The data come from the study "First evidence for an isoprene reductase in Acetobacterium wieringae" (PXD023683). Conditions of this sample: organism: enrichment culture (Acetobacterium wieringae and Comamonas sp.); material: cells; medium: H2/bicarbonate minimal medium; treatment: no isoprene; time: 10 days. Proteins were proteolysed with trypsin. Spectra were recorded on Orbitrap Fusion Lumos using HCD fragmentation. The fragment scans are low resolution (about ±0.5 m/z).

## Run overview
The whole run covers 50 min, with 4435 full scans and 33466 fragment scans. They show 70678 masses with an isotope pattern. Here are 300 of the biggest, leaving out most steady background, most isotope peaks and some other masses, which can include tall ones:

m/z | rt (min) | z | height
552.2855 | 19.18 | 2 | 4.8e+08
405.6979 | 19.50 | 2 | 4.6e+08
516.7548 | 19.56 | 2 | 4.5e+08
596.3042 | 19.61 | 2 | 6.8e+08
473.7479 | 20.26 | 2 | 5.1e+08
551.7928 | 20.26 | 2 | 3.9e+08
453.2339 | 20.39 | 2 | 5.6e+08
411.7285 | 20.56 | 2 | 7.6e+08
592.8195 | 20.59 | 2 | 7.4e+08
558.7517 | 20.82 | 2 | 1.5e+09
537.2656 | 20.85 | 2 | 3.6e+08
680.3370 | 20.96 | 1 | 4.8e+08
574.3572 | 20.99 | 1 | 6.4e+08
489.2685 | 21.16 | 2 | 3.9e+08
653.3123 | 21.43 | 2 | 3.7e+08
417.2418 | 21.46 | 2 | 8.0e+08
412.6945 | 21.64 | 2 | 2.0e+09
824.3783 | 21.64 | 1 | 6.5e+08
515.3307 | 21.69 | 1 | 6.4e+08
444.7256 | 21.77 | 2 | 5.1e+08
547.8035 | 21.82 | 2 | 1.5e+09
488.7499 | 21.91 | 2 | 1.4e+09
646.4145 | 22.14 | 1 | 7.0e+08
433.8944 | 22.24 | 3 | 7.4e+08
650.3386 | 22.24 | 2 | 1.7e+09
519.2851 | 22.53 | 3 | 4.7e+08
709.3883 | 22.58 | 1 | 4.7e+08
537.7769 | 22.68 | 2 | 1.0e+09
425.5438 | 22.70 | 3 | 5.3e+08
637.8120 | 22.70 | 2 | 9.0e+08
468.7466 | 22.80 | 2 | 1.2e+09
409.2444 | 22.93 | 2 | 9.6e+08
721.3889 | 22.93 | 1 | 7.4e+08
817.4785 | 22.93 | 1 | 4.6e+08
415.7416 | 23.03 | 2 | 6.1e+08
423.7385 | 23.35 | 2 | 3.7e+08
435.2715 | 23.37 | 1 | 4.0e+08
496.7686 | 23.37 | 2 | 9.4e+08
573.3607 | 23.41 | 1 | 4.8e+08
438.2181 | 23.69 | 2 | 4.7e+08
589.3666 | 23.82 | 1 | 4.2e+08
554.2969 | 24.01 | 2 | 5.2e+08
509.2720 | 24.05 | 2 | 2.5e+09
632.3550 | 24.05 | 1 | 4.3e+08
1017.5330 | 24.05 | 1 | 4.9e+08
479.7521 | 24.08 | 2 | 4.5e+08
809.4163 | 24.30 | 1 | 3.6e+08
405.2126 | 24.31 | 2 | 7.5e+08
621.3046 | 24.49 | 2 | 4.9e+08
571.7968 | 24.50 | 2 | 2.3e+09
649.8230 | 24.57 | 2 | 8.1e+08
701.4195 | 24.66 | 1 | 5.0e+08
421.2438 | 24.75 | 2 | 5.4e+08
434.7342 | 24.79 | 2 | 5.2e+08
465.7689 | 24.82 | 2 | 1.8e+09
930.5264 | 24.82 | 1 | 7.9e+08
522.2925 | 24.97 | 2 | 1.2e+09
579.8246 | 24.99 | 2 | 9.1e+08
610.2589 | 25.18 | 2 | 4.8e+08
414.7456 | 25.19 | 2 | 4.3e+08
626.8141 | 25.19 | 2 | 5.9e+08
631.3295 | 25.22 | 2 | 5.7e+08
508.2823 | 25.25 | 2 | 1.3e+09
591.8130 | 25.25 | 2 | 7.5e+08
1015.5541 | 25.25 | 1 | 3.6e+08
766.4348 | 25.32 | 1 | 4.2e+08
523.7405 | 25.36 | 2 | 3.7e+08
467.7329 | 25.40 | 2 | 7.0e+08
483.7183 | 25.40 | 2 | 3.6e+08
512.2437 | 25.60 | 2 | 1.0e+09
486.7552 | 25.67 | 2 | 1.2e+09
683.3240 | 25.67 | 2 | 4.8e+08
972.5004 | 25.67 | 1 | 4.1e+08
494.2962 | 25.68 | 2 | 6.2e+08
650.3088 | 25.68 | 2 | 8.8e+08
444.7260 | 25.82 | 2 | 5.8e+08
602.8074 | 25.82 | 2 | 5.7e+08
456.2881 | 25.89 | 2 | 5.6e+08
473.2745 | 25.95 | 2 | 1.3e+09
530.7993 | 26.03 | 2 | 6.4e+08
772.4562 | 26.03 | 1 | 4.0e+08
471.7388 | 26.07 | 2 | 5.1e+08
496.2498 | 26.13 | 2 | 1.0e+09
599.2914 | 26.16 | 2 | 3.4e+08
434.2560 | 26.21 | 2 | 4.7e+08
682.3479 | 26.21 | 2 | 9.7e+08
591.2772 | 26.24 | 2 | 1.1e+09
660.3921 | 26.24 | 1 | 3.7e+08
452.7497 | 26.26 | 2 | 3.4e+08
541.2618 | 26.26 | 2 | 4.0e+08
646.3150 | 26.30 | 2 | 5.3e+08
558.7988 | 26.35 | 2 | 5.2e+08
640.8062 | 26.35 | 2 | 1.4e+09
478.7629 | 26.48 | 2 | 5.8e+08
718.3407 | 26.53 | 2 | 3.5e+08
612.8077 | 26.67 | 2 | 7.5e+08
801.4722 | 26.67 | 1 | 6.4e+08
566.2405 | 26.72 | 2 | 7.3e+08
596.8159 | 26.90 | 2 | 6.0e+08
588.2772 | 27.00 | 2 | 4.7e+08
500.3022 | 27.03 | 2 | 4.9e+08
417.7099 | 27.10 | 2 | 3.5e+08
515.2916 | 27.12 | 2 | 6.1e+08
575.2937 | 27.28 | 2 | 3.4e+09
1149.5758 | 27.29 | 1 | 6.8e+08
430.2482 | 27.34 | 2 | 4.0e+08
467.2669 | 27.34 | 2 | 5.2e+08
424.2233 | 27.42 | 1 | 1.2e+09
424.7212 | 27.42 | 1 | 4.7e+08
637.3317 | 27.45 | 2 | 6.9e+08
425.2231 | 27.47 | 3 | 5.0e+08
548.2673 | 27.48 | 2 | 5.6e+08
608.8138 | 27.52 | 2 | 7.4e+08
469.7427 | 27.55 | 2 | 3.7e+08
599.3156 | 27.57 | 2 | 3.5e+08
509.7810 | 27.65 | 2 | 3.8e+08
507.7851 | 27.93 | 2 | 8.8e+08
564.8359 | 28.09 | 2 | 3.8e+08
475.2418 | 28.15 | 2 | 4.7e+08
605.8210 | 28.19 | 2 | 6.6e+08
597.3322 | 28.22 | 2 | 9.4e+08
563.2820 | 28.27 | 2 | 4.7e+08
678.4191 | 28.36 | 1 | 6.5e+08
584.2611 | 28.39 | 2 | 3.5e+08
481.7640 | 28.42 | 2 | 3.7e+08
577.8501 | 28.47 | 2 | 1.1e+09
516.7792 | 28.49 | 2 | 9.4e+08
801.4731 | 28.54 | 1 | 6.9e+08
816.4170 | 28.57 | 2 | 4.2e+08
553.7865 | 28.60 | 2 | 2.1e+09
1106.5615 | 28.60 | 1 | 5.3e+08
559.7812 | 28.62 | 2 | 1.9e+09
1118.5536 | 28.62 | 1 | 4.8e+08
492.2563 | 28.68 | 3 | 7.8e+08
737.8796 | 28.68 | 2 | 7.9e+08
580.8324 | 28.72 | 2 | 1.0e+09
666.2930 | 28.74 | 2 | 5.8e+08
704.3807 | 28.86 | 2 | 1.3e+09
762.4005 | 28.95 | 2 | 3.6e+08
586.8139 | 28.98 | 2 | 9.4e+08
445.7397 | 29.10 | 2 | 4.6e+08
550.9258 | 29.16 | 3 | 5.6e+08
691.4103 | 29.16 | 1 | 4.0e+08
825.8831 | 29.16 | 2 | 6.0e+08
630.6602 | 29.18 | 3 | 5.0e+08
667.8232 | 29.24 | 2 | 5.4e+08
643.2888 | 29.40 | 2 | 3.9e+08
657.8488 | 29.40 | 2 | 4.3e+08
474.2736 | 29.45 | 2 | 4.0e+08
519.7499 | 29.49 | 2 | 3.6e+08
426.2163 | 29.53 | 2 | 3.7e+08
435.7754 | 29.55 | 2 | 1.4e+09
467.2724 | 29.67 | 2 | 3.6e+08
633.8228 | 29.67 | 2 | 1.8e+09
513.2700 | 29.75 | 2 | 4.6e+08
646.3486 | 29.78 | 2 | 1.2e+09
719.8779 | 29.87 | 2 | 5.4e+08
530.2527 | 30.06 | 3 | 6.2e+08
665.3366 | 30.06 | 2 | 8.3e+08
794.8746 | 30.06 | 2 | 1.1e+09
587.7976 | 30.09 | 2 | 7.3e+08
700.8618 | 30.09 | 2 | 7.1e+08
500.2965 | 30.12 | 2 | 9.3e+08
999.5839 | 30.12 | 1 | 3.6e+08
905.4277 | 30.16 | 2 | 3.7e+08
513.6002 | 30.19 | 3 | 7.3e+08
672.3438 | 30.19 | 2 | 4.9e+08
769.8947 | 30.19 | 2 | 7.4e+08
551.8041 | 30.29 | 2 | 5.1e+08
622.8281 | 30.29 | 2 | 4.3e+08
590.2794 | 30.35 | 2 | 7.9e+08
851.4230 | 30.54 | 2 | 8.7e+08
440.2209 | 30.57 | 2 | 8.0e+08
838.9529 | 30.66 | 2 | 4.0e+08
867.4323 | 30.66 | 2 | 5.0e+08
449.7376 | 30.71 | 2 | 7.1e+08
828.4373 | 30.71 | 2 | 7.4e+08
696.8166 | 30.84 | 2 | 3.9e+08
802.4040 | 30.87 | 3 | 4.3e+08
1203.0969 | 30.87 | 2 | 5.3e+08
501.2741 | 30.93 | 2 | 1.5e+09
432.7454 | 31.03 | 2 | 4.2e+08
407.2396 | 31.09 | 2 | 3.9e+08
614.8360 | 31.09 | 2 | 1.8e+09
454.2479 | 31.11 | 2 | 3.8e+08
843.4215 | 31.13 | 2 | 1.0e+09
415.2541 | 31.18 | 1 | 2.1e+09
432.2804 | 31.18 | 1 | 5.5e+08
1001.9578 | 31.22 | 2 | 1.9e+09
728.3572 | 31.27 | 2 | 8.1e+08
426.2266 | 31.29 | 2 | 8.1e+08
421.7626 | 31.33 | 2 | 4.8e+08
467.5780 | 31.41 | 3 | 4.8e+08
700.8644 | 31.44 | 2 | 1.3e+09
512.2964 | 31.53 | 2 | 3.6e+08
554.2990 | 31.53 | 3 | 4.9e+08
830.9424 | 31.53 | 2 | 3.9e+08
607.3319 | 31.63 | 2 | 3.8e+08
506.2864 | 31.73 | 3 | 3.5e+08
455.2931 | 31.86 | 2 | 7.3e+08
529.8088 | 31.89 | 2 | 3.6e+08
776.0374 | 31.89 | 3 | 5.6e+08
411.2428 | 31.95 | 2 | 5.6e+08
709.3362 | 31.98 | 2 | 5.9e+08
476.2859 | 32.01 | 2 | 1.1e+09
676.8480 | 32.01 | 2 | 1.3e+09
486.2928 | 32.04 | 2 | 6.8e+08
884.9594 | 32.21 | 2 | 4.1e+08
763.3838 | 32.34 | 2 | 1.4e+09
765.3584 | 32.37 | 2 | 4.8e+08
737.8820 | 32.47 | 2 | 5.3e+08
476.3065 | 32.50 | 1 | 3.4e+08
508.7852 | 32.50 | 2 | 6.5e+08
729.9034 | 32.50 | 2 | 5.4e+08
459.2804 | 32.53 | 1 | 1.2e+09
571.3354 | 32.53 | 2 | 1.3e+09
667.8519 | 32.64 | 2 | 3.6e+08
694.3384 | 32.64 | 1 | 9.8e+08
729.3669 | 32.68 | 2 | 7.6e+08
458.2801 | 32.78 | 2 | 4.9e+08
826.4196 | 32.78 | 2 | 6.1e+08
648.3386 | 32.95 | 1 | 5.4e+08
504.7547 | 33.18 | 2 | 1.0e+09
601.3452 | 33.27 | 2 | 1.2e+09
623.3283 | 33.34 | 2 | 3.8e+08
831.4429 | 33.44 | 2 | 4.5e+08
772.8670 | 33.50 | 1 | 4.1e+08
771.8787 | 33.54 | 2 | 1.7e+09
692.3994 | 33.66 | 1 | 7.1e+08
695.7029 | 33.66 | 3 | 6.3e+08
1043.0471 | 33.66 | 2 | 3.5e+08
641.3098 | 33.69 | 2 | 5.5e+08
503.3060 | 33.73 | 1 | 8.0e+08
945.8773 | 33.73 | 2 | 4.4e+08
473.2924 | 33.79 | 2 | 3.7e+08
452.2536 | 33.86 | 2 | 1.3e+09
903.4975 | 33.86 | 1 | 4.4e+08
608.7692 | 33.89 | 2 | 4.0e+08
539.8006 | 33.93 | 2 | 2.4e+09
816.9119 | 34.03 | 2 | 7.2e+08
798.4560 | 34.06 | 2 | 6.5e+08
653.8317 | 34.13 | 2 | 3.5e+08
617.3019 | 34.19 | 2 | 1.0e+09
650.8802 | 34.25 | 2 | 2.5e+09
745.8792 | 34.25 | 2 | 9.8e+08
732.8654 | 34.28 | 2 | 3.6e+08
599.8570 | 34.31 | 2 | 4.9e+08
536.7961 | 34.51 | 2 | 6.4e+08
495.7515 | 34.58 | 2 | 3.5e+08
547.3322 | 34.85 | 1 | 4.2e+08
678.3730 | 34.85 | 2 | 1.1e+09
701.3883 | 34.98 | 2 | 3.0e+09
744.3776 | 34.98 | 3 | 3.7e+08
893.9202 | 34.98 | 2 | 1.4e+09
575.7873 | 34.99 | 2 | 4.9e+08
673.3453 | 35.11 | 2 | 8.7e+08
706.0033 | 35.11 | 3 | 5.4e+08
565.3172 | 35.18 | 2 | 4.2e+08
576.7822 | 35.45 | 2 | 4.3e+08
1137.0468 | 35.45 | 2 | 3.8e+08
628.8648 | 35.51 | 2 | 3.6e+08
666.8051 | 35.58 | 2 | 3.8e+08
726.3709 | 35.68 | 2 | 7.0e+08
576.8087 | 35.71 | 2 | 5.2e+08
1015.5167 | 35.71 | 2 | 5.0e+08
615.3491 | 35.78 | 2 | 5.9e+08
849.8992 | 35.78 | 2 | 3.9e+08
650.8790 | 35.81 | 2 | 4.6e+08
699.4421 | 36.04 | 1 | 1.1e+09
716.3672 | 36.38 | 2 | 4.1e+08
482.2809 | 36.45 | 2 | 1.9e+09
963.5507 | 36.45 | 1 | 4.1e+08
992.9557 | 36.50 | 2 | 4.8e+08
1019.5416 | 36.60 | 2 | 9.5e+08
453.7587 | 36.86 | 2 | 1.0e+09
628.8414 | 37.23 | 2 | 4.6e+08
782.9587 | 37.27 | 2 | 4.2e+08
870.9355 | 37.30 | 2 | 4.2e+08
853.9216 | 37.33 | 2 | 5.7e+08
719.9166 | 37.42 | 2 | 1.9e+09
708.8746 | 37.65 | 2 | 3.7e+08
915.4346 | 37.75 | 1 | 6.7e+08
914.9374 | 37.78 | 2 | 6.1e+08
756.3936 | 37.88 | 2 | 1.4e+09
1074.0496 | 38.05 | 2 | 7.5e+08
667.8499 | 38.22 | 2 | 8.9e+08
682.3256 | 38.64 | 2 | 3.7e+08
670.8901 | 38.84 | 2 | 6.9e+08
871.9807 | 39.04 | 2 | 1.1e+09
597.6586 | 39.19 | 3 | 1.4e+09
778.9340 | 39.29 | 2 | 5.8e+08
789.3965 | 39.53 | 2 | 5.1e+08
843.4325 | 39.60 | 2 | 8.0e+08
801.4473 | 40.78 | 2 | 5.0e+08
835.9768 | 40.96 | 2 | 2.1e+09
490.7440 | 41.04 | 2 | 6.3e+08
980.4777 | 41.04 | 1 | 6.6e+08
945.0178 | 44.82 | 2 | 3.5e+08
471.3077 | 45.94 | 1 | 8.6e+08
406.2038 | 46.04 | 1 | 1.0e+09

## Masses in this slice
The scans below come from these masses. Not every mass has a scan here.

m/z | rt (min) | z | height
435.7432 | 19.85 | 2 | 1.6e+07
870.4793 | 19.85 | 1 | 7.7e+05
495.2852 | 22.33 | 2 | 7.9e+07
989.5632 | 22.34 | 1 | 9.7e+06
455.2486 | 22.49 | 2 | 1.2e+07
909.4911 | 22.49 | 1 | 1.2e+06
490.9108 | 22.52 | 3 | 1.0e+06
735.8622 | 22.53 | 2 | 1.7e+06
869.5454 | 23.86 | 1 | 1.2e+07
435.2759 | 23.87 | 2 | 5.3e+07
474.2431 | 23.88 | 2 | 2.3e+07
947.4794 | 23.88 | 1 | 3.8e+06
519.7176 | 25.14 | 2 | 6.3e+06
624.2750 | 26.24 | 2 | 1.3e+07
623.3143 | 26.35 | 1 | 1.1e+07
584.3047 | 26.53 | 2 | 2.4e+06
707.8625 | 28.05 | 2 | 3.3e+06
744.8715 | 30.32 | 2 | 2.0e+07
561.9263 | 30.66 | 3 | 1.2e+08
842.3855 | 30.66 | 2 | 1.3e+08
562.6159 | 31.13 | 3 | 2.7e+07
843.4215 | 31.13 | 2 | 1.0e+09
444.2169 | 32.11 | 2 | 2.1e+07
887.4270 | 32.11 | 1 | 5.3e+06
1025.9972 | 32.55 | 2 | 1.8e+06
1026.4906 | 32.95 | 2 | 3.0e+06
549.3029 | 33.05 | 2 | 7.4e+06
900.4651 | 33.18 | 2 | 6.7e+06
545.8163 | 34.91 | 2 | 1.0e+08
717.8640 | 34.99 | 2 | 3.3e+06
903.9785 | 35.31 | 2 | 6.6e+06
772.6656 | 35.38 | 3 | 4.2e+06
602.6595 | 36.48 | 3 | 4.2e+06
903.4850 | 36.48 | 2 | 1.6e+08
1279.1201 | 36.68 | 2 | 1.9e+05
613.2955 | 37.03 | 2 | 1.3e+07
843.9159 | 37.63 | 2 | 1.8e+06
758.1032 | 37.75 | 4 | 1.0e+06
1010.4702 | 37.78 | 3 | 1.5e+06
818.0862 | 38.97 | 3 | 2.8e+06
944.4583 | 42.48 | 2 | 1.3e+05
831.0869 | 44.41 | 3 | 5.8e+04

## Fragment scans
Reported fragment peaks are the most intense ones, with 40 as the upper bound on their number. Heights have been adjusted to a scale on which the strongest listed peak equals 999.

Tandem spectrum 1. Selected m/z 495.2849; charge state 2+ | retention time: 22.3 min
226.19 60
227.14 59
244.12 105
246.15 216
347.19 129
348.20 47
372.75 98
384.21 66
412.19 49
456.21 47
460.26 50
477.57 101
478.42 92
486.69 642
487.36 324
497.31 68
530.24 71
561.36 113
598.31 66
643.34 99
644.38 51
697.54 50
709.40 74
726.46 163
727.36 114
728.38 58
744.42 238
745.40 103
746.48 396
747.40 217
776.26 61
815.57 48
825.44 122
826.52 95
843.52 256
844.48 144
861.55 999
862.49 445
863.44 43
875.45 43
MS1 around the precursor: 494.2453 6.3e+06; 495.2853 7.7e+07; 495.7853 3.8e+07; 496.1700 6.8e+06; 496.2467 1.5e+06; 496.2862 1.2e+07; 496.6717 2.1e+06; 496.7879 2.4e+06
Putative IDs:
#1 KDGQTLTVK | 99%
Interpreted peaks:
246.15 → y2
347.19 → y3
460.26 → y4
561.36 → y5
746.48 → y7
861.55 → y8
244.12 → b2
530.24 → b5
643.34 → b6
744.42 → b7
372.75 → b7²⁺
843.52 → b8
226.19 → b2-H2O
412.19 → b4-NH3
726.46 → b7-H2O
825.44 → b8-H2O
486.69 → p-H2O²⁺
644.38 → b6 13C
745.40 → b7 13C
747.40 → y7 13C
862.49 → y8 13C

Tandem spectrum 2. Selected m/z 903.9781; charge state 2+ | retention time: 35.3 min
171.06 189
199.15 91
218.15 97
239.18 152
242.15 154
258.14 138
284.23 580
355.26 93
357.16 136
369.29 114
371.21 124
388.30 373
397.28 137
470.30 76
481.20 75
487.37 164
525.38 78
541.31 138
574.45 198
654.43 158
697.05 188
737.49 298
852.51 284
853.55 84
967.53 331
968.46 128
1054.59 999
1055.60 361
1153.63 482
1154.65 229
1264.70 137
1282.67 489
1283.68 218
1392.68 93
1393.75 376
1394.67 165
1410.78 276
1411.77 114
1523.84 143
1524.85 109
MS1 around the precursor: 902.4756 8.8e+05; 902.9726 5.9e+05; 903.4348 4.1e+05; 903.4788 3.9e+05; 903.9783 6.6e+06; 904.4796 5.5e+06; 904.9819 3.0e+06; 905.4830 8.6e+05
Putative IDs:
#1 VAIIQEVSN[+0.9840]DYSVGLAK | 98%
Interpreted peaks:
218.15 → y2
388.30 → y4
487.37 → y5
574.45 → y6
737.49 → y7
852.51 → y8
967.53 → y9
1054.59 → y10
1153.63 → y11
1282.67 → y12
1410.78 → y13
1523.84 → y14
171.06 → b2
284.23 → b3
397.28 → b4
525.38 → b5
654.43 → b6
371.21 → y4-NH3
470.30 → y5-NH3
1264.70 → y12-H2O
1392.68 → y13-H2O
1393.75 → y13-NH3
697.05 → y13-H2O²⁺
369.29 → a4
853.55 → y8 13C
968.46 → y9 13C
1055.60 → y10 13C
1154.65 → y11 13C
1283.68 → y12 13C
1394.67 → y13-NH3 13C
1411.77 → y13 13C
1524.85 → y14 13C

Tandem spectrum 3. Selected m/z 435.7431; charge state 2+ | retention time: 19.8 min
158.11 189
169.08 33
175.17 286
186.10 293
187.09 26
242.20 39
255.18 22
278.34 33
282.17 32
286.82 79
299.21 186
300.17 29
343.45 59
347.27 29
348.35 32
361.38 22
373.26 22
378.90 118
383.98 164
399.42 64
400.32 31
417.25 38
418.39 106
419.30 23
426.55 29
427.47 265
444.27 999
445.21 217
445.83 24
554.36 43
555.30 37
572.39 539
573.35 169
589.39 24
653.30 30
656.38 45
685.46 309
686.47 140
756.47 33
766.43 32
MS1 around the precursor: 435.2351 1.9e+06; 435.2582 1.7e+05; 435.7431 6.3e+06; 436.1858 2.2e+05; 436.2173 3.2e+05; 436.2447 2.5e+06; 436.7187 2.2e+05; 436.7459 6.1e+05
Putative IDs:
#1 NAIKPGDR | 99%
Interpreted peaks:
175.17 → y1
347.27 → y3
444.27 → y4
572.39 → y5
286.82 → y5²⁺
685.46 → y6
343.45 → y6²⁺
756.47 → y7
378.90 → y7²⁺
186.10 → b2
299.21 → b3
554.36 → y5-H2O
169.08 → b2-NH3
282.17 → b3-NH3
158.11 → a2 or y1-NH3
445.21 → y4 13C
573.35 → y5 13C
686.47 → y6 13C

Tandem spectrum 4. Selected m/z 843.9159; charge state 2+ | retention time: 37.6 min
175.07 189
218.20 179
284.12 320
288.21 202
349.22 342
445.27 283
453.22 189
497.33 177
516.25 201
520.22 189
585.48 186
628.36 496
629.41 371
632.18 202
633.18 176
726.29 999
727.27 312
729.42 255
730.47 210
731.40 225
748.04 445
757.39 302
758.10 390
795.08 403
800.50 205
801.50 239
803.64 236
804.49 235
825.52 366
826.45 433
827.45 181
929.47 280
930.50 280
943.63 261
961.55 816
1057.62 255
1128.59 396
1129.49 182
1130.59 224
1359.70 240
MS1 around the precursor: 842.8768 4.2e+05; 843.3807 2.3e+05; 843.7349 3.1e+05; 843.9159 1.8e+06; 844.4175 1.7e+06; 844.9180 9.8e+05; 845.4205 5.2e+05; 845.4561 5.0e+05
Putative IDs:
#1 SDIEIAQEATPQDIR picked at isotope +1 | 90%
Interpreted peaks:
628.36 → y5
729.42 → y6
800.50 → y7
929.47 → y8
1057.62 → y9
1128.59 → y10
445.27 → b4
757.39 → b7
175.07 → a2 or y1
288.21 → y2 or a3
1129.49 → y10 13C

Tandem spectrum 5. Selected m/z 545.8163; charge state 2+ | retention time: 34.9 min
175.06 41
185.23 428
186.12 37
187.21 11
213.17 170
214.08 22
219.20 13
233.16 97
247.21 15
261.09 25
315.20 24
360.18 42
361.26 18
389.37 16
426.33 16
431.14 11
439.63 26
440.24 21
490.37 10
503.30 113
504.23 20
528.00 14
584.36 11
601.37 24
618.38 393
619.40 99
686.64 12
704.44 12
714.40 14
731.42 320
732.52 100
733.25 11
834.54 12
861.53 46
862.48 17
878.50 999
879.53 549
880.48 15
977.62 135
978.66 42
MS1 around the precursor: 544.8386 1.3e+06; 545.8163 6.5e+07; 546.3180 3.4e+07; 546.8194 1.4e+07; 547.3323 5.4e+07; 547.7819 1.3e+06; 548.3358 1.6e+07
Putative IDs:
#1 IVFIDNTLR | 99%
Interpreted peaks:
175.06 → y1
503.30 → y4
618.38 → y5
731.42 → y6
878.50 → y7
439.63 → y7²⁺
977.62 → y8
213.17 → b2
360.18 → b3
601.37 → y5-NH3
861.53 → y7-NH3
185.23 → a2
504.23 → y4 13C
619.40 → y5 13C
732.52 → y6 13C
862.48 → y7-NH3 13C
879.53 → y7 13C
978.66 → y8 13C

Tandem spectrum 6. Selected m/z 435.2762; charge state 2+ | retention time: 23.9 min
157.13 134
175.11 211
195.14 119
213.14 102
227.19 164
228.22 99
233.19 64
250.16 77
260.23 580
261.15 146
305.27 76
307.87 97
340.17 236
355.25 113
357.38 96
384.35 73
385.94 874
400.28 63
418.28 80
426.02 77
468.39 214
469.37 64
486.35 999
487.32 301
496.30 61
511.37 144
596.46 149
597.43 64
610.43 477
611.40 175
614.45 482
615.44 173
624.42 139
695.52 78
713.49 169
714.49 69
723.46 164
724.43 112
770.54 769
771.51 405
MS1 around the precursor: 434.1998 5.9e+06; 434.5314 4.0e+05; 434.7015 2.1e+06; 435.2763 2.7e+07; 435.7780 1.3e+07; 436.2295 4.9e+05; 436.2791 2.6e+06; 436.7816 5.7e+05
Putative IDs:
#1 VGVKPEIK | 99%
Interpreted peaks:
260.23 → y2
486.35 → y4
614.45 → y5
307.87 → y5²⁺
713.49 → y6
357.38 → y6²⁺
770.54 → y7
385.94 → y7²⁺
157.13 → b2
384.35 → b4
610.43 → b6
723.46 → b7
468.39 → y4-H2O
596.46 → y5-H2O
487.32 → y4 13C
611.40 → b6 13C
615.44 → y5 13C
714.49 → y6 13C
771.51 → y7 13C

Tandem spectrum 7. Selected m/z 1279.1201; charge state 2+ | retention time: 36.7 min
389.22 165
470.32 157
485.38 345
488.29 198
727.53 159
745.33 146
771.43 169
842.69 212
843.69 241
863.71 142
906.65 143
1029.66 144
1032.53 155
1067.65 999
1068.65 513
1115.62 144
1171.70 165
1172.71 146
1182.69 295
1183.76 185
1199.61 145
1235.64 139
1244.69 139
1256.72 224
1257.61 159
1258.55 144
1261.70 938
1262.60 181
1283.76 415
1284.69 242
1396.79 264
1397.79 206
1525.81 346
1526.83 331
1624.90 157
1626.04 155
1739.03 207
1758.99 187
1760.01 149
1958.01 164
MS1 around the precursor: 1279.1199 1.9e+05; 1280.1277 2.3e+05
Putative IDs:
#1 ISEGDVSMNVEITDPQDEIGPALK | 90%
Interpreted peaks:
485.38 → y5
727.53 → y7
842.69 → y8
1067.65 → y10
1182.69 → y11
1283.76 → y12
1396.79 → y13
1525.81 → y14
1624.90 → y15
1739.03 → y16
1032.53 → b10
1256.72 → b12-H2O
1068.65 → y10 13C
1183.76 → y11 13C
1284.69 → y12 13C
1397.79 → y13 13C
1526.83 → y14 13C
1626.04 → y15 13C

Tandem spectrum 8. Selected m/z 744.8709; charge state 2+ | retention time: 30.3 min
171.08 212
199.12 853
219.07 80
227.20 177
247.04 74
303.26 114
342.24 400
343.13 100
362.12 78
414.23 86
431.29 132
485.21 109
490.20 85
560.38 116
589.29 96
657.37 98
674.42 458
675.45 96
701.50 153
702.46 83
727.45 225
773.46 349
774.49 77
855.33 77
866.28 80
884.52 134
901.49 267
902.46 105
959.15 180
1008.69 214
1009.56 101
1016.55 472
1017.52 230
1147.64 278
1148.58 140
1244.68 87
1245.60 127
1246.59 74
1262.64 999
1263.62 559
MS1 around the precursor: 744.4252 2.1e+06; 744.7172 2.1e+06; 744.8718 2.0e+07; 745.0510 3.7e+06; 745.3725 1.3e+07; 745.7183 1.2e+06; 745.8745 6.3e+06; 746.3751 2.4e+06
Putative IDs:
#1 LIDMDQVNEQGVK | 99%
Interpreted peaks:
303.26 → y3
431.29 → y4
560.38 → y5
674.42 → y6
773.46 → y7
901.49 → y8
1016.55 → y9
1147.64 → y10
1262.64 → y11
227.20 → b2
342.24 → b3
414.23 → y4-NH3
657.37 → y6-NH3
884.52 → y8-NH3
1244.68 → y11-H2O
1245.60 → y11-NH3
199.12 → a2
675.45 → y6 13C
774.49 → y7 13C
902.46 → y8 13C
1017.52 → y9 13C
1148.58 → y10 13C
1246.59 → y11-NH3 13C
1263.62 → y11 13C

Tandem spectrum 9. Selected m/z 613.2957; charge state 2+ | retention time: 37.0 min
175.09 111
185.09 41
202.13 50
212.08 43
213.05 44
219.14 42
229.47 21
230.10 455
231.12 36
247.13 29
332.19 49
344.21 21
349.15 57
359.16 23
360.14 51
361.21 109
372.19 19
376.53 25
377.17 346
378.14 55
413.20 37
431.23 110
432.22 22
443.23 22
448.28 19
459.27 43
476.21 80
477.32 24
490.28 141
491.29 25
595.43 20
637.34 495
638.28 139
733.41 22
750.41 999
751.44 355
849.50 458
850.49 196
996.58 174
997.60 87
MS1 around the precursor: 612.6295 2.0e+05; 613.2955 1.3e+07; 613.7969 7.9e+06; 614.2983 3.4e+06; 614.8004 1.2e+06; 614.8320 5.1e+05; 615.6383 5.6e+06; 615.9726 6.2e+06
Putative IDs:
#1 DNFVLFEADR | 99%
Interpreted peaks:
175.09 → y1
361.21 → y3
490.28 → y4
637.34 → y5
750.41 → y6
849.50 → y7
996.58 → y8
230.10 → b2
377.17 → b3
476.21 → b4
344.21 → y3-NH3
733.41 → y6-NH3
212.08 → b2-H2O
213.05 → b2-NH3
359.16 → b3-H2O
360.14 → b3-NH3
459.27 → b4-NH3
202.13 → a2
349.15 → a3
448.28 → a4
378.14 → b3 13C
477.32 → b4 13C
491.29 → y4 13C
638.28 → y5 13C
751.44 → y6 13C
850.49 → y7 13C
997.60 → y8 13C

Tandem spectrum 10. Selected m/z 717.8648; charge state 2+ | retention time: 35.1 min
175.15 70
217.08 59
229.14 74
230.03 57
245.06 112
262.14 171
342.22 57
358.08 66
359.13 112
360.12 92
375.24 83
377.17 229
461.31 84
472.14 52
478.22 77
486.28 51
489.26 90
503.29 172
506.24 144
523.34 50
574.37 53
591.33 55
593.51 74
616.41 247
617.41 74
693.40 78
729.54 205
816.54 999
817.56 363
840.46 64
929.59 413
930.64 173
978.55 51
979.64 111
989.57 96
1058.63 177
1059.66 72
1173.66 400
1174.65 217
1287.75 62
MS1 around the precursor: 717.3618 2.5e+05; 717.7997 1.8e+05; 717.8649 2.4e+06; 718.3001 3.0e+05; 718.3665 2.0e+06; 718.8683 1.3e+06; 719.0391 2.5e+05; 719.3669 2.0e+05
Putative IDs:
#1 FNDEISLLQAER | 99%
Interpreted peaks:
175.15 → y1
375.24 → y3
503.29 → y4
616.41 → y5
729.54 → y6
816.54 → y7
929.59 → y8
1058.63 → y9
1173.66 → y10
1287.75 → y11
262.14 → b2
377.17 → b3
506.24 → b4
486.28 → y4-NH3
245.06 → b2-NH3
359.13 → b3-H2O
489.26 → b4-NH3
478.22 → a4
591.33 → a5
617.41 → y5 13C
817.56 → y7 13C
930.64 → y8 13C
1059.66 → y9 13C
1174.65 → y10 13C

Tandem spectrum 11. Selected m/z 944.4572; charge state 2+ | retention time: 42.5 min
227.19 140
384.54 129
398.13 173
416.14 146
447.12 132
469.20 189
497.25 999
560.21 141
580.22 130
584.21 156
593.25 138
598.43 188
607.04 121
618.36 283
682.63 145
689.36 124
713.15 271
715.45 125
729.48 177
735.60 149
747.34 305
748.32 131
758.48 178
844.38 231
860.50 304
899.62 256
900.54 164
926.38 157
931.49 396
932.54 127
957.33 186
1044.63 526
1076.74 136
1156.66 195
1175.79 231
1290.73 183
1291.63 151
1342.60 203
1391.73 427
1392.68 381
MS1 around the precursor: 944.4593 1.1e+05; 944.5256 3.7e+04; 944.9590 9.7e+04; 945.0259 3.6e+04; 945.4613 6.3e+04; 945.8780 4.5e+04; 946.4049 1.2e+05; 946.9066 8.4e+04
Putative IDs:
#1 [-17.0265]-QATNVTDMLAIESELNR | 99%
Interpreted peaks:
618.36 → y5
747.34 → y6
860.50 → y7
931.49 → y8
1044.63 → y9
1175.79 → y10
1290.73 → y11
1391.73 → y12
398.13 → b4
497.25 → b5
598.43 → b6
844.38 → b8
957.33 → b9
729.48 → y6-H2O
580.22 → b6-H2O
469.20 → a5
748.32 → y6 13C
932.54 → y8 13C
1291.63 → y11 13C
1392.68 → y12 13C

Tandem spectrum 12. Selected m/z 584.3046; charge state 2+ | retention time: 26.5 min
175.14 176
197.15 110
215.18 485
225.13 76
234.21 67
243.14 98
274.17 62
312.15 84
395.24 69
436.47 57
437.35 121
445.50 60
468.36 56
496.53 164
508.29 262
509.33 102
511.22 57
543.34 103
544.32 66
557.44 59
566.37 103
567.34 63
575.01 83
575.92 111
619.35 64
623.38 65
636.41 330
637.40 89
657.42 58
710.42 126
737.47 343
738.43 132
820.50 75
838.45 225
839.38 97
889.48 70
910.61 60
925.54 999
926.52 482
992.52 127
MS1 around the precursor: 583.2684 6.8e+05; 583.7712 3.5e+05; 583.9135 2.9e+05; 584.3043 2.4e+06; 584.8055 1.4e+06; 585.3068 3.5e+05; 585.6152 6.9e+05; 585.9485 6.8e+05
Putative IDs:
#1 EISTTQAYVR | 99%
Interpreted peaks:
175.14 → y1
274.17 → y2
437.35 → y3
508.29 → y4
636.41 → y5
737.47 → y6
838.45 → y7
925.54 → y8
243.14 → b2
619.35 → y5-NH3
820.50 → y7-H2O
225.13 → b2-H2O
312.15 → b3-H2O
215.18 → a2
509.33 → y4 13C
637.40 → y5 13C
738.43 → y6 13C
839.38 → y7 13C
926.52 → y8 13C

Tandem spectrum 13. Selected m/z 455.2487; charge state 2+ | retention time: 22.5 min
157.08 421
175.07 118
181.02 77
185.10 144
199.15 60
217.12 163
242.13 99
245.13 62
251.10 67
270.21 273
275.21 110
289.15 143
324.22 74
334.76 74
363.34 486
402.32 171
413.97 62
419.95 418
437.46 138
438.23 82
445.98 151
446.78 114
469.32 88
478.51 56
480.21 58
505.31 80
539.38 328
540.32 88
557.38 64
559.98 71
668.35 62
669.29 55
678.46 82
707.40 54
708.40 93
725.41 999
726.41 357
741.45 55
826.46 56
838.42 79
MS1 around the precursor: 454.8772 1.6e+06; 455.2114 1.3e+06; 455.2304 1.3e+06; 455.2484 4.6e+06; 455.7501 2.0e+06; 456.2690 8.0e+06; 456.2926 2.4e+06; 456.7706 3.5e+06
Putative IDs:
#1 ALGEHINR | 99%
Interpreted peaks:
175.07 → y1
289.15 → y2
402.32 → y3
539.38 → y4
270.21 → y4²⁺
668.35 → y5
334.76 → y5²⁺
725.41 → y6
363.34 → y6²⁺
838.42 → y7
419.95 → y7²⁺
185.10 → b2
242.13 → b3
708.40 → y6-NH3
157.08 → a2
480.21 → a5
540.32 → y4 13C
726.41 → y6 13C

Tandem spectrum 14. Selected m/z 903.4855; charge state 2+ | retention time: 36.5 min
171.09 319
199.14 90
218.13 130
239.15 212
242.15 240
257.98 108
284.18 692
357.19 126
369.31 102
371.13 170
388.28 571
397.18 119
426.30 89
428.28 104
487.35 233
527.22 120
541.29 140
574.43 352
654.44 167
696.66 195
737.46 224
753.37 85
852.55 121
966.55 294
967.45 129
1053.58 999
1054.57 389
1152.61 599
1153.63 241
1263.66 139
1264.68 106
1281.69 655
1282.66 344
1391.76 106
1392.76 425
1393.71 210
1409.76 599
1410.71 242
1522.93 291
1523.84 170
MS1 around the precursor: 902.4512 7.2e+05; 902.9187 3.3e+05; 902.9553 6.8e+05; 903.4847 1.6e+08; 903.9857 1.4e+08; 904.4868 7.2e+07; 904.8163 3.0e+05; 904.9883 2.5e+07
Compared with scan 2, the neutral mass is about 0.99 Da lighter. Shared peaks include scan 2's b4, b6, y2, y4, y5, y6, y7 and y8.
Putative IDs:
#1 VAIIQEVSNDYSVGLAK | 99%
Interpreted peaks:
218.13 → y2
388.28 → y4
487.35 → y5
574.43 → y6
737.46 → y7
852.55 → y8
966.55 → y9
1053.58 → y10
527.22 → y10²⁺
1152.61 → y11
1281.69 → y12
1409.76 → y13
1522.93 → y14
171.09 → b2
284.18 → b3
397.18 → b4
654.44 → b6
753.37 → b7
1263.66 → y12-H2O
1391.76 → y13-H2O
1392.76 → y13-NH3
369.31 → a4
967.45 → y9 13C
1054.57 → y10 13C
1153.63 → y11 13C
1282.66 → y12 13C
1393.71 → y13-NH3 13C
1410.71 → y13 13C
1523.84 → y14 13C

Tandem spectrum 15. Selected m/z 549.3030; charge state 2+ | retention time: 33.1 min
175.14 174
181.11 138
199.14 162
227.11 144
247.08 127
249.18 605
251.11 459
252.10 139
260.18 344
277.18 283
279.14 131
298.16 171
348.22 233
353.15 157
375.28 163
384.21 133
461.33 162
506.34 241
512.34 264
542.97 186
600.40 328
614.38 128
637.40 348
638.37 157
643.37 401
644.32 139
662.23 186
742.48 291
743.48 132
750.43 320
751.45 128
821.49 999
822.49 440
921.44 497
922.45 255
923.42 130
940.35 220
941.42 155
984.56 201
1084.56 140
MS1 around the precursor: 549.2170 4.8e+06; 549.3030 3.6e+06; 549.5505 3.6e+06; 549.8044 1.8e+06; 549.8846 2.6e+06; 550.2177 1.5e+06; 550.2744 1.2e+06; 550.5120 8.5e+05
Putative IDs:
#1 LYALANSFAK | 90%
Interpreted peaks:
637.40 → y6
750.43 → y7
821.49 → y8
984.56 → y9
277.18 → b2
348.22 → b3
461.33 → b4
249.18 → a2
638.37 → y6 13C
751.45 → y7 13C
822.49 → y8 13C

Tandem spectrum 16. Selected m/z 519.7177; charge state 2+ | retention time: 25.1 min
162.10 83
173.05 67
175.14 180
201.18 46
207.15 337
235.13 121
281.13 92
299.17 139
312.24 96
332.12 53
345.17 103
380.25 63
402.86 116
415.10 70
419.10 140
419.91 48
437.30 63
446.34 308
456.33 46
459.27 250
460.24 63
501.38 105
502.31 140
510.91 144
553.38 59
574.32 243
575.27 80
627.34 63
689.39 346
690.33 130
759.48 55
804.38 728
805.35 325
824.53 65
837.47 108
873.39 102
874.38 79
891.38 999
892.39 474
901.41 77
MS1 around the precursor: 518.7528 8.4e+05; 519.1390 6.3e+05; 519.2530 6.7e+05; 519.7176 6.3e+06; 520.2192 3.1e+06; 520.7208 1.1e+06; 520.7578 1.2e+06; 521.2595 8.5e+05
Putative IDs:
#1 FSDDDFHR | 99%
Interpreted peaks:
175.14 → y1
312.24 → y2
459.27 → y3
574.32 → y4
689.39 → y5
345.17 → y5²⁺
804.38 → y6
402.86 → y6²⁺
891.38 → y7
446.34 → y7²⁺
235.13 → b2
873.39 → y7-H2O
332.12 → b3-H2O
207.15 → a2
510.91 → p-H2O²⁺
460.24 → y3 13C
575.27 → y4 13C
690.33 → y5 13C
805.35 → y6 13C
892.39 → y7 13C

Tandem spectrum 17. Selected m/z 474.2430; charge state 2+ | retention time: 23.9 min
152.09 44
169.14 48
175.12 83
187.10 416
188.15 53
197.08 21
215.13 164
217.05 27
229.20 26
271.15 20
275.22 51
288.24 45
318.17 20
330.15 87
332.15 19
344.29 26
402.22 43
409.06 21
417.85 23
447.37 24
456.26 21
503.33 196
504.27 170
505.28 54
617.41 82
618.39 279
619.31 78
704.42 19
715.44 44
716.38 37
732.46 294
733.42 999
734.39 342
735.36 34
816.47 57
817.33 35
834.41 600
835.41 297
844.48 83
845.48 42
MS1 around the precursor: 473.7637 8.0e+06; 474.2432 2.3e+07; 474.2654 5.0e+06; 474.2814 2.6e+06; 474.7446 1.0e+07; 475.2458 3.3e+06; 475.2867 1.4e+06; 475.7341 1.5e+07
Putative IDs:
#1 LTDDTNIR | 99%
Interpreted peaks:
175.12 → y1
288.24 → y2
402.22 → y3
503.33 → y4
618.39 → y5
733.42 → y6
834.41 → y7
417.85 → y7²⁺
215.13 → b2
330.15 → b3
271.15 → y2-NH3
715.44 → y6-H2O
816.47 → y7-H2O
197.08 → b2-H2O
187.10 → a2
619.31 → y5 13C
734.39 → y6 13C
835.41 → y7 13C

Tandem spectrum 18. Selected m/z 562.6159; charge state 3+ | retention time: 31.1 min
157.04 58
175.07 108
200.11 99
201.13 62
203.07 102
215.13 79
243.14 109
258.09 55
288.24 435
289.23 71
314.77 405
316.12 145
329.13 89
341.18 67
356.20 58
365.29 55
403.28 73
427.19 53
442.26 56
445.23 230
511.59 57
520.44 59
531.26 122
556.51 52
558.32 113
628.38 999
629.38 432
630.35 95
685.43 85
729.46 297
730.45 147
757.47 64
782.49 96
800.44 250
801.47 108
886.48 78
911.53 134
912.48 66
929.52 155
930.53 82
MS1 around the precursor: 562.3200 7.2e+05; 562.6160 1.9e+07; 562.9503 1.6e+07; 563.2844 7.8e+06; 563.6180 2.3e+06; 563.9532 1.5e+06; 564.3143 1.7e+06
Putative IDs:
#1 SDIEIAQEATPQDIR | 99%
Interpreted peaks:
288.24 → y2
403.28 → y3
531.26 → y4
628.38 → y5
314.77 → y5²⁺
729.46 → y6
365.29 → y6²⁺
800.44 → y7
929.52 → y8
203.07 → b2
316.12 → b3
445.23 → b4
558.32 → b5
757.47 → b7
886.48 → b8
782.49 → y7-H2O
911.53 → y8-H2O
520.44 → y9-H2O²⁺
427.19 → b4-H2O
175.07 → y1 or a2
730.45 → y6 13C
801.47 → y7 13C
930.53 → y8 13C

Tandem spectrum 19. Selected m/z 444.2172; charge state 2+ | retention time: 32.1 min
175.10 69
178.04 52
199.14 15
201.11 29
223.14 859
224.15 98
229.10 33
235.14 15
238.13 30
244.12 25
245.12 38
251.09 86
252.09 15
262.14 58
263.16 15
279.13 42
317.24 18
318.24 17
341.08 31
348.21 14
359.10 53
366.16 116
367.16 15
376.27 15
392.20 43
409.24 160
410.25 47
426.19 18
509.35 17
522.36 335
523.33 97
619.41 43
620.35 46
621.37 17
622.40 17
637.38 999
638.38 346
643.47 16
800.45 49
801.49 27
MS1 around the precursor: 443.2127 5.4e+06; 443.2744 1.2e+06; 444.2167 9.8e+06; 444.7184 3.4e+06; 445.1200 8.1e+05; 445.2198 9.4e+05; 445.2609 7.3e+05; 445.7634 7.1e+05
Putative IDs:
#1 SYDLFSR | 99%
Interpreted peaks:
175.10 → y1
262.14 → y2
409.24 → y3
522.36 → y4
637.38 → y5
800.45 → y6
251.09 → b2
366.16 → b3
244.12 → y2-H2O
245.12 → y2-NH3
392.20 → y3-NH3
619.41 → y5-H2O
620.35 → y5-NH3
223.14 → a2
367.16 → b3 13C
410.25 → y3 13C
523.33 → y4 13C
621.37 → y5-NH3 13C
638.38 → y5 13C
801.49 → y6 13C

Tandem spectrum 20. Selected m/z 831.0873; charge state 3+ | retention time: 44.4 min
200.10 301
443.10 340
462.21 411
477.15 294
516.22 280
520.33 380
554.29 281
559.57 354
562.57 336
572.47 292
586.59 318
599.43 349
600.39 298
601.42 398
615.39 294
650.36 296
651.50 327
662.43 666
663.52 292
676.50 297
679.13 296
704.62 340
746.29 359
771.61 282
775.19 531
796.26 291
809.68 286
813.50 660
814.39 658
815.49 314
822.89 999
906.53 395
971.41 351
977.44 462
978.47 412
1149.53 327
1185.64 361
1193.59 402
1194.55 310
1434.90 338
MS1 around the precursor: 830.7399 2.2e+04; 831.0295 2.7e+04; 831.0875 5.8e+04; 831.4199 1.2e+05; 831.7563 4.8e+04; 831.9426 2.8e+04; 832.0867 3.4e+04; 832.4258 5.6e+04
Putative IDs:
#1 LAQAGINMTAVDLSEAMLTVADEK | 90%
Interpreted peaks:
462.21 → y4
662.43 → y6
775.19 → y7
906.53 → y8
977.44 → y9
1193.59 → y11
796.26 → y15²⁺
554.29 → b6
971.41 → b10
1185.64 → b12
663.52 → y6 13C
1194.55 → y11 13C

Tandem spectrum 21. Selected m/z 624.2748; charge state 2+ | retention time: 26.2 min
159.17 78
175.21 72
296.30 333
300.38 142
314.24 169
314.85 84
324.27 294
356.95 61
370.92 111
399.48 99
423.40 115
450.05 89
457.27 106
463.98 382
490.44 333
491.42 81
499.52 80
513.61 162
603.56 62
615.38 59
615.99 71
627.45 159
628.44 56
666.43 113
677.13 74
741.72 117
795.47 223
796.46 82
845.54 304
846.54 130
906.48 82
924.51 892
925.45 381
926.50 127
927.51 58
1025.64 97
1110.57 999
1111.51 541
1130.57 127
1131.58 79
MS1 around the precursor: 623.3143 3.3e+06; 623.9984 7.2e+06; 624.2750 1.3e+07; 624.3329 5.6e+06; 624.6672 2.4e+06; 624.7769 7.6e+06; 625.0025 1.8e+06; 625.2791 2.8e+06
Putative IDs:
#1 HWEENETFR | 99%
Interpreted peaks:
175.21 → y1
423.40 → y3
666.43 → y5
795.47 → y6
924.51 → y7
1110.57 → y8
324.27 → b2
926.50 → b7
463.98 → b7²⁺
906.48 → y7-H2O
296.30 → a2
615.38 → p-H2O²⁺
159.17 → Imm-W
796.46 → y6 13C
925.45 → y7 13C
927.51 → b7 13C
1111.51 → y8 13C

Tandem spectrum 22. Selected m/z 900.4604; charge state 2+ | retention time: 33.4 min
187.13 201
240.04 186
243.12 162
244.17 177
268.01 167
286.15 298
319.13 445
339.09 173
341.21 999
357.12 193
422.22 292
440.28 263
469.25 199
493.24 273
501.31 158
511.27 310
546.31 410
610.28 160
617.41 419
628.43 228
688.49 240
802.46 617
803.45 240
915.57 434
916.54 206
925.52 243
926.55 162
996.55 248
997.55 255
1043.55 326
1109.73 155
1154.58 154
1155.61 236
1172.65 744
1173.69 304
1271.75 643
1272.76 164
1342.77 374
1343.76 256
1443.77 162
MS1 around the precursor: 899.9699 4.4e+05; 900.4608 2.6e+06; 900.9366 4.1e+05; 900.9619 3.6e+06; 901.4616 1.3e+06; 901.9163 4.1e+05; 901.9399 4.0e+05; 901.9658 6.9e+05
Putative IDs:
#1 EGVATAVEQINAAGGIN[+0.9840]GK | 90%
Interpreted peaks:
319.13 → y3
546.31 → y6
617.41 → y7
688.49 → y8
802.46 → y9
915.57 → y10
1043.55 → y11
1172.65 → y12
1271.75 → y13
1342.77 → y14
1443.77 → y15
187.13 → b2
286.15 → b3
357.12 → b4
628.43 → b7
1154.58 → y12-H2O
1155.61 → y12-NH3
339.09 → b4-H2O
440.28 → b5-H2O
511.27 → b6-H2O
610.28 → b7-H2O
501.31 → a6
803.45 → y9 13C
916.54 → y10 13C
1173.69 → y12 13C
1272.76 → y13 13C
1343.76 → y14 13C

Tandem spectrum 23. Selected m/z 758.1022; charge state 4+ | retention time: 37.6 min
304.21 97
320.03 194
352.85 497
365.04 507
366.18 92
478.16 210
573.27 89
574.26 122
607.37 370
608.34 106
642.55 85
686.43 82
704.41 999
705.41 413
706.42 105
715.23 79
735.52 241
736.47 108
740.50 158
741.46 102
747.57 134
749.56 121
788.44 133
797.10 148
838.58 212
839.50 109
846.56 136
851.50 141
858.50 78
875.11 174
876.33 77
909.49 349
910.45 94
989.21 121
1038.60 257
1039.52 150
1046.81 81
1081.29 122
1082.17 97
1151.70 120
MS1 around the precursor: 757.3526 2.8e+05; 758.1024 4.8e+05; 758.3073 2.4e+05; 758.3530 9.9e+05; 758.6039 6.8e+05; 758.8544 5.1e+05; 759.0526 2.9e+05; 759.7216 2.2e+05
Putative IDs:
#1 KTEDNANNDDKTFVVGLDDSFPPMGFR | 90%
Interpreted peaks:
607.37 → y5
704.41 → y6
352.85 → y6²⁺
851.50 → y7
715.23 → y19³⁺
747.57 → b13²⁺
797.10 → b14²⁺
846.56 → b15²⁺
875.11 → b16²⁺
989.21 → b18²⁺
1046.81 → b19²⁺
686.43 → y6-H2O
1081.29 → b20-H2O²⁺
304.21 → y2-H2O or y5²⁺
608.34 → y5 13C
705.41 → y6 13C

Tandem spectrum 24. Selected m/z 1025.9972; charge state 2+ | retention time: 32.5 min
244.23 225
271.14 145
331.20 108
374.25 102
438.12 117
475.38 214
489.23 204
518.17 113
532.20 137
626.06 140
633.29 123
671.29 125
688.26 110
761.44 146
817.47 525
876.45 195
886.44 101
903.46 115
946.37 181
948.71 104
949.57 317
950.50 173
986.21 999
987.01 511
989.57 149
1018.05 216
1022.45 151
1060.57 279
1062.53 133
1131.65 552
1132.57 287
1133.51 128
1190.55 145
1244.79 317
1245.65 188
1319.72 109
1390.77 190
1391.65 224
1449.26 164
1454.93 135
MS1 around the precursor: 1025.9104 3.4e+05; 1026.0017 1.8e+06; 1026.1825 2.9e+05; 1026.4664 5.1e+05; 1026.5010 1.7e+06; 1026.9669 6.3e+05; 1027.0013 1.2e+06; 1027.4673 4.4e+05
Putative IDs:
#1 MKNDNGFIAALDQSGGSTPK | 99%
Interpreted peaks:
244.23 → y2
633.29 → y7
761.44 → y8
876.45 → y9
989.57 → y10
1060.57 → y11
1131.65 → y12
1244.79 → y13
1391.65 → y14
374.25 → b3
1062.53 → b10
903.46 → b8-NH3
1390.77 → a13
489.23 → b4 or y5
1132.57 → y12 13C
1245.65 → y13 13C

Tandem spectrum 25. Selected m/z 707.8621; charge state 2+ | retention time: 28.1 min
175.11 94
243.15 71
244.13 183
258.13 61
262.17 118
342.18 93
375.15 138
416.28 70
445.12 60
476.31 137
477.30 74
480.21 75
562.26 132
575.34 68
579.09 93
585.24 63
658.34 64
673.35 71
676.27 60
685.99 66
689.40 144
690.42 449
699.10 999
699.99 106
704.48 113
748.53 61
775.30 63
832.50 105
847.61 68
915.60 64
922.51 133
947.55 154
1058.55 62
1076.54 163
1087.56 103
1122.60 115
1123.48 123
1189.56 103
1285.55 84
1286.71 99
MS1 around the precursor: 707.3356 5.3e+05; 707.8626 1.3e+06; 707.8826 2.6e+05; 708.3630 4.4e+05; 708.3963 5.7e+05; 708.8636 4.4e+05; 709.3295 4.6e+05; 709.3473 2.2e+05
Putative IDs:
#1 QPIEDQEVTISR | 99%
Interpreted peaks:
175.11 → y1
262.17 → y2
375.15 → y3
476.31 → y4
575.34 → y5
704.48 → y6
832.50 → y7
947.55 → y8
1076.54 → y9
1189.56 → y10
1286.71 → y11
244.13 → y2-H2O
1058.55 → y9-H2O
922.51 → b8-NH3
699.10 → p-H2O²⁺

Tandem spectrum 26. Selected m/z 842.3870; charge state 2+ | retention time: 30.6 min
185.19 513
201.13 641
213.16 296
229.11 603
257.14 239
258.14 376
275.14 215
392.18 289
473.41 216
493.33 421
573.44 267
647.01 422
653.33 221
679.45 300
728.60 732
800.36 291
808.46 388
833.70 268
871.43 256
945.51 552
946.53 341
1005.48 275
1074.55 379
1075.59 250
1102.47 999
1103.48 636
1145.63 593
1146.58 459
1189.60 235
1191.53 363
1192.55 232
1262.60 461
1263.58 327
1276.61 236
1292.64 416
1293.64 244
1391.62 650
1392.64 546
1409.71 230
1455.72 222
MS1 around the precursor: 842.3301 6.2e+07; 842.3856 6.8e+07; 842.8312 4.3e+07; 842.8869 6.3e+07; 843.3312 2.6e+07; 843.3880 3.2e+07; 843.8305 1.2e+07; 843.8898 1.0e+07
Putative IDs:
#1 EVYFAEHEADAFQK | 99%
Interpreted peaks:
275.14 → y2
493.33 → y4
679.45 → y6
808.46 → y7
945.51 → y8
473.41 → y8²⁺
1074.55 → y9
1145.63 → y10
573.44 → y10²⁺
1292.64 → y11
647.01 → y11²⁺
1455.72 → y12
728.60 → y12²⁺
229.11 → b2
392.18 → b3
1005.48 → b8
1191.53 → b10
1262.60 → b11
1409.71 → b12
257.14 → y2-H2O
1391.62 → b12-H2O
201.13 → a2
833.70 → p-H2O²⁺
946.53 → y8 13C
1075.59 → y9 13C
1146.58 → y10 13C
1192.55 → b10 13C
1263.58 → b11 13C
1293.64 → y11 13C
1392.64 → b12-H2O 13C

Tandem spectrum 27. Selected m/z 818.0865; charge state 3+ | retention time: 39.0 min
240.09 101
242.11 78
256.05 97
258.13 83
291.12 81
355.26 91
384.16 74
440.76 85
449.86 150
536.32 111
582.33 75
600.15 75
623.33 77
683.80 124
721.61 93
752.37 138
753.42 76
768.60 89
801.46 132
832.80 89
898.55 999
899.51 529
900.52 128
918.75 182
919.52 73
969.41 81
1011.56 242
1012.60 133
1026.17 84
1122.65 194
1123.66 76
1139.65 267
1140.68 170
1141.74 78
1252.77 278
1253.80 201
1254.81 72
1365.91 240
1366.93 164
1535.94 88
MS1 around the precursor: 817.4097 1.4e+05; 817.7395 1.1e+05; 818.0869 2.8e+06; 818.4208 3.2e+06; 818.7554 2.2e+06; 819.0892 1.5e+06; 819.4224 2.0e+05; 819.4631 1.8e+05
Putative IDs:
#1 GSEQNTGDGAGILIQIPHQFLEK | 99%
Interpreted peaks:
536.32 → y4
801.46 → y6
898.55 → y7
449.86 → y7²⁺
1011.56 → y8
1139.65 → y9
1252.77 → y10
1365.91 → y11
683.80 → y11²⁺
1535.94 → y13
768.60 → y13²⁺
832.80 → y15²⁺
918.75 → y17²⁺
969.41 → y18²⁺
1026.17 → y19²⁺
721.61 → b15²⁺
258.13 → y2-H2O
1122.65 → y9-NH3
256.05 → b3-H2O
384.16 → b4-H2O
600.15 → b6-NH3
899.51 → y7 13C
1012.60 → y8 13C
1123.66 → y9-NH3 13C
1140.68 → y9 13C
1253.80 → y10 13C
1366.93 → y11 13C

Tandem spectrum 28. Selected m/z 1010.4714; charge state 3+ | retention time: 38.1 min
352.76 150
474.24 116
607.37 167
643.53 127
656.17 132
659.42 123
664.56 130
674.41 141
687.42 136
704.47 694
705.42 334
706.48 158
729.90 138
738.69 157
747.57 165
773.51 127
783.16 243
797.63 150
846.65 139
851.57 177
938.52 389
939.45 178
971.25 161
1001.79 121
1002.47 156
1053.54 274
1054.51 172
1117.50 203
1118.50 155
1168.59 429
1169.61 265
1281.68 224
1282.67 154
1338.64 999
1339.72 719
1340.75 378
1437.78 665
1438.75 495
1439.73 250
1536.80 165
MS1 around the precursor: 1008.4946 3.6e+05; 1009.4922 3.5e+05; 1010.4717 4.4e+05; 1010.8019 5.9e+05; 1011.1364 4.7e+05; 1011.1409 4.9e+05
The same neutral mass as scan 23, in a different charge state and at about the same time. Recurring here: that scan's b13²⁺, b15²⁺, y5, y6, y6²⁺ and y7.
Putative IDs:
#1 KTEDNANNDDKTFVVGLDDSFPPMGFR | 99%
Interpreted peaks:
607.37 → y5
704.47 → y6
352.76 → y6²⁺
851.57 → y7
938.52 → y8
1053.54 → y9
1168.59 → y10
1281.68 → y11
1338.64 → y12
1437.78 → y13
1536.80 → y14
474.24 → b4
659.42 → b6
773.51 → b7
1002.47 → b9
1117.50 → b10
747.57 → b13²⁺
846.65 → b15²⁺
687.42 → y6-NH3
705.42 → y6 13C
939.45 → y8 13C
1054.51 → y9 13C
1118.50 → b10 13C
1169.61 → y10 13C
1282.67 → y11 13C
1339.72 → y12 13C
1438.75 → y13 13C

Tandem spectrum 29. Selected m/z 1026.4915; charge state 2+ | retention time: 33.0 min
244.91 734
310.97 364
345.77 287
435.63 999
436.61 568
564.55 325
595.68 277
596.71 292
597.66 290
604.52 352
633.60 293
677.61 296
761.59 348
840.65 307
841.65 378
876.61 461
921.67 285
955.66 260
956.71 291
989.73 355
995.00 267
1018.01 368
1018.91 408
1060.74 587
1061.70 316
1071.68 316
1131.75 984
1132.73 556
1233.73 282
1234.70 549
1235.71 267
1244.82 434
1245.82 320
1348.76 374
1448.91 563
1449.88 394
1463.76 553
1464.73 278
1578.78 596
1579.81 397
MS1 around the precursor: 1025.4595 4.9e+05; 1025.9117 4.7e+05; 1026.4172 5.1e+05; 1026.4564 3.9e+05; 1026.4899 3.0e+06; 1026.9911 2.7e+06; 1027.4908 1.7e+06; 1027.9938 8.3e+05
Relative to scan 24, the neutral mass is about 0.99 Da heavier. The peaks in common include scan 24's y7, y8, y9, y10, y11, y12 and y13.
Putative IDs:
#1 MKNDN[+0.9840]GFIAALDQSGGSTPK | 65%
#2 MKN[+0.9840]DNGFIAALDQSGGSTPK | 5%
Interpreted peaks under the best match:
633.60 → y7
761.59 → y8
876.61 → y9
989.73 → y10
1060.74 → y11
1131.75 → y12
1244.82 → y13
1448.91 → y15
604.52 → b5
921.67 → b8
1061.70 → y11 13C
1132.73 → y12 13C
1245.82 → y13 13C
1449.88 → y15 13C

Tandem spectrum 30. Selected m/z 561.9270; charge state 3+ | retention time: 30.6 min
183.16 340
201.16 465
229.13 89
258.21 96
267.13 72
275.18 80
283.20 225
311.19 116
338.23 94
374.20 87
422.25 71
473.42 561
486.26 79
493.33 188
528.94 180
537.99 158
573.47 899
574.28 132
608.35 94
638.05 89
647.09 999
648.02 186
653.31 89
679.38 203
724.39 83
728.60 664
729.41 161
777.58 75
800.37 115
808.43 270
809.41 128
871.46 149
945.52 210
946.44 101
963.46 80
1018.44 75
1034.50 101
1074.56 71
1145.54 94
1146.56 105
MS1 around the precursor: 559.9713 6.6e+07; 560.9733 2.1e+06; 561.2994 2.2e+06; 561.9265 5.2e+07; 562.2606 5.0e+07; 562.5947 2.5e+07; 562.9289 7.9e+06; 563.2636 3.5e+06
The same neutral mass as scan 26, in a different charge state and at about the same time. Recurring here: that scan's y7, y8, y8²⁺, y9, y10, y10²⁺, y11²⁺ and y12²⁺.
Putative IDs:
#1 EVYFAEHEADAFQK | 99%
Interpreted peaks:
275.18 → y2
422.25 → y3
493.33 → y4
608.35 → y5
679.38 → y6
808.43 → y7
945.52 → y8
473.42 → y8²⁺
1074.56 → y9
537.99 → y9²⁺
1145.54 → y10
573.47 → y10²⁺
647.09 → y11²⁺
728.60 → y12²⁺
486.26 → y12³⁺
229.13 → b2
258.21 → y2-NH3
528.94 → y9-H2O²⁺
638.05 → y11-H2O²⁺
374.20 → b3-H2O
201.16 → a2
809.41 → y7 13C
946.44 → y8 13C

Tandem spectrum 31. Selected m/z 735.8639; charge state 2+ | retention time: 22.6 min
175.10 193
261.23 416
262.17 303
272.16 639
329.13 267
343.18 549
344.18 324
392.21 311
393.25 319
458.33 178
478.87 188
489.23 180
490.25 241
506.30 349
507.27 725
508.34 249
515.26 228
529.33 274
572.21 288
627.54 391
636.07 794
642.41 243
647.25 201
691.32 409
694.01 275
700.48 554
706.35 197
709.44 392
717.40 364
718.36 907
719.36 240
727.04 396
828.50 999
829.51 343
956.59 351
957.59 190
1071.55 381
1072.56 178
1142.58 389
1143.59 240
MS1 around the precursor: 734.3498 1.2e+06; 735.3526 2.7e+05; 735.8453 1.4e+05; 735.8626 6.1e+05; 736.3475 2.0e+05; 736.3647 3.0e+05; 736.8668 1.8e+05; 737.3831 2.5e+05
Putative IDs:
#1 AEQADKGEIAGEPR | 99%
Interpreted peaks:
175.10 → y1
272.16 → y2
458.33 → y4
529.33 → y5
642.41 → y6
828.50 → y8
956.59 → y9
478.87 → y9²⁺
1071.55 → y10
1142.58 → y11
572.21 → y11²⁺
636.07 → y12²⁺
329.13 → b3
515.26 → b5
507.27 → b10²⁺
700.48 → b7 or y13²⁺
727.04 → p-H2O²⁺
957.59 → y9 13C
1072.56 → y10 13C
1143.59 → y11 13C

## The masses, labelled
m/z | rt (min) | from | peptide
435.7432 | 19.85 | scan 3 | NAIKPGDR
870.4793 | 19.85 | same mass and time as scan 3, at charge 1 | NAIKPGDR
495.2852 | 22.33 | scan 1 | KDGQTLTVK
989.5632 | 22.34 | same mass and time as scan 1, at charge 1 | KDGQTLTVK
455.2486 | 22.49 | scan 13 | ALGEHINR
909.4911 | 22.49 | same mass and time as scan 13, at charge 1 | ALGEHINR
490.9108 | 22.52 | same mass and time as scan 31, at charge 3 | AEQADKGEIAGEPR
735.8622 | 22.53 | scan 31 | AEQADKGEIAGEPR
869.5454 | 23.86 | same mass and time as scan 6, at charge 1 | VGVKPEIK
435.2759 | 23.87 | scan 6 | VGVKPEIK
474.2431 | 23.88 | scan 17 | LTDDTNIR
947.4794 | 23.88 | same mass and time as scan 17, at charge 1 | LTDDTNIR
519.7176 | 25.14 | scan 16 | FSDDDFHR
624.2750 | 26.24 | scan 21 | HWEENETFR
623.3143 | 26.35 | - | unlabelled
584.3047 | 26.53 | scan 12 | EISTTQAYVR
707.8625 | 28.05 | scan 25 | QPIEDQEVTISR
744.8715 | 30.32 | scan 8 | LIDMDQVNEQGVK
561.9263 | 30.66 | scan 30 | EVYFAEHEADAFQK
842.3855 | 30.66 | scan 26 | EVYFAEHEADAFQK
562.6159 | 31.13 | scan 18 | SDIEIAQEATPQDIR
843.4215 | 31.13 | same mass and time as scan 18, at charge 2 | SDIEIAQEATPQDIR
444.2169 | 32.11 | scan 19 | SYDLFSR
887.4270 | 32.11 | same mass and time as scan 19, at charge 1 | SYDLFSR
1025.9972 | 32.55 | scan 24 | MKNDNGFIAALDQSGGSTPK
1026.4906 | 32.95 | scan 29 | MKNDN[+0.9840]GFIAALDQSGGSTPK (uncertain)
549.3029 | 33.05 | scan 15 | LYALANSFAK
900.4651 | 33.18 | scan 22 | EGVATAVEQINAAGGIN[+0.9840]GK
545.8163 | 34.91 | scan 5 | IVFIDNTLR
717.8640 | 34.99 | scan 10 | FNDEISLLQAER
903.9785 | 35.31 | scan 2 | VAIIQEVSN[+0.9840]DYSVGLAK
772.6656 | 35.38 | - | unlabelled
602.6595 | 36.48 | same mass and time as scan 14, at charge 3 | VAIIQEVSNDYSVGLAK
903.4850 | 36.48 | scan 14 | VAIIQEVSNDYSVGLAK
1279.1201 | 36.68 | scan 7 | ISEGDVSMNVEITDPQDEIGPALK
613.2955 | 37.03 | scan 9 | DNFVLFEADR
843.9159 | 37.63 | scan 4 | SDIEIAQEATPQDIR picked at isotope +1
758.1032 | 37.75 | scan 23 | KTEDNANNDDKTFVVGLDDSFPPMGFR
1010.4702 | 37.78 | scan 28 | KTEDNANNDDKTFVVGLDDSFPPMGFR
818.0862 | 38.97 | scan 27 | GSEQNTGDGAGILIQIPHQFLEK
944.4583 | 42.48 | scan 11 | [-17.0265]-QATNVTDMLAIESELNR
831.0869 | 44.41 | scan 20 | LAQAGINMTAVDLSEAMLTVADEK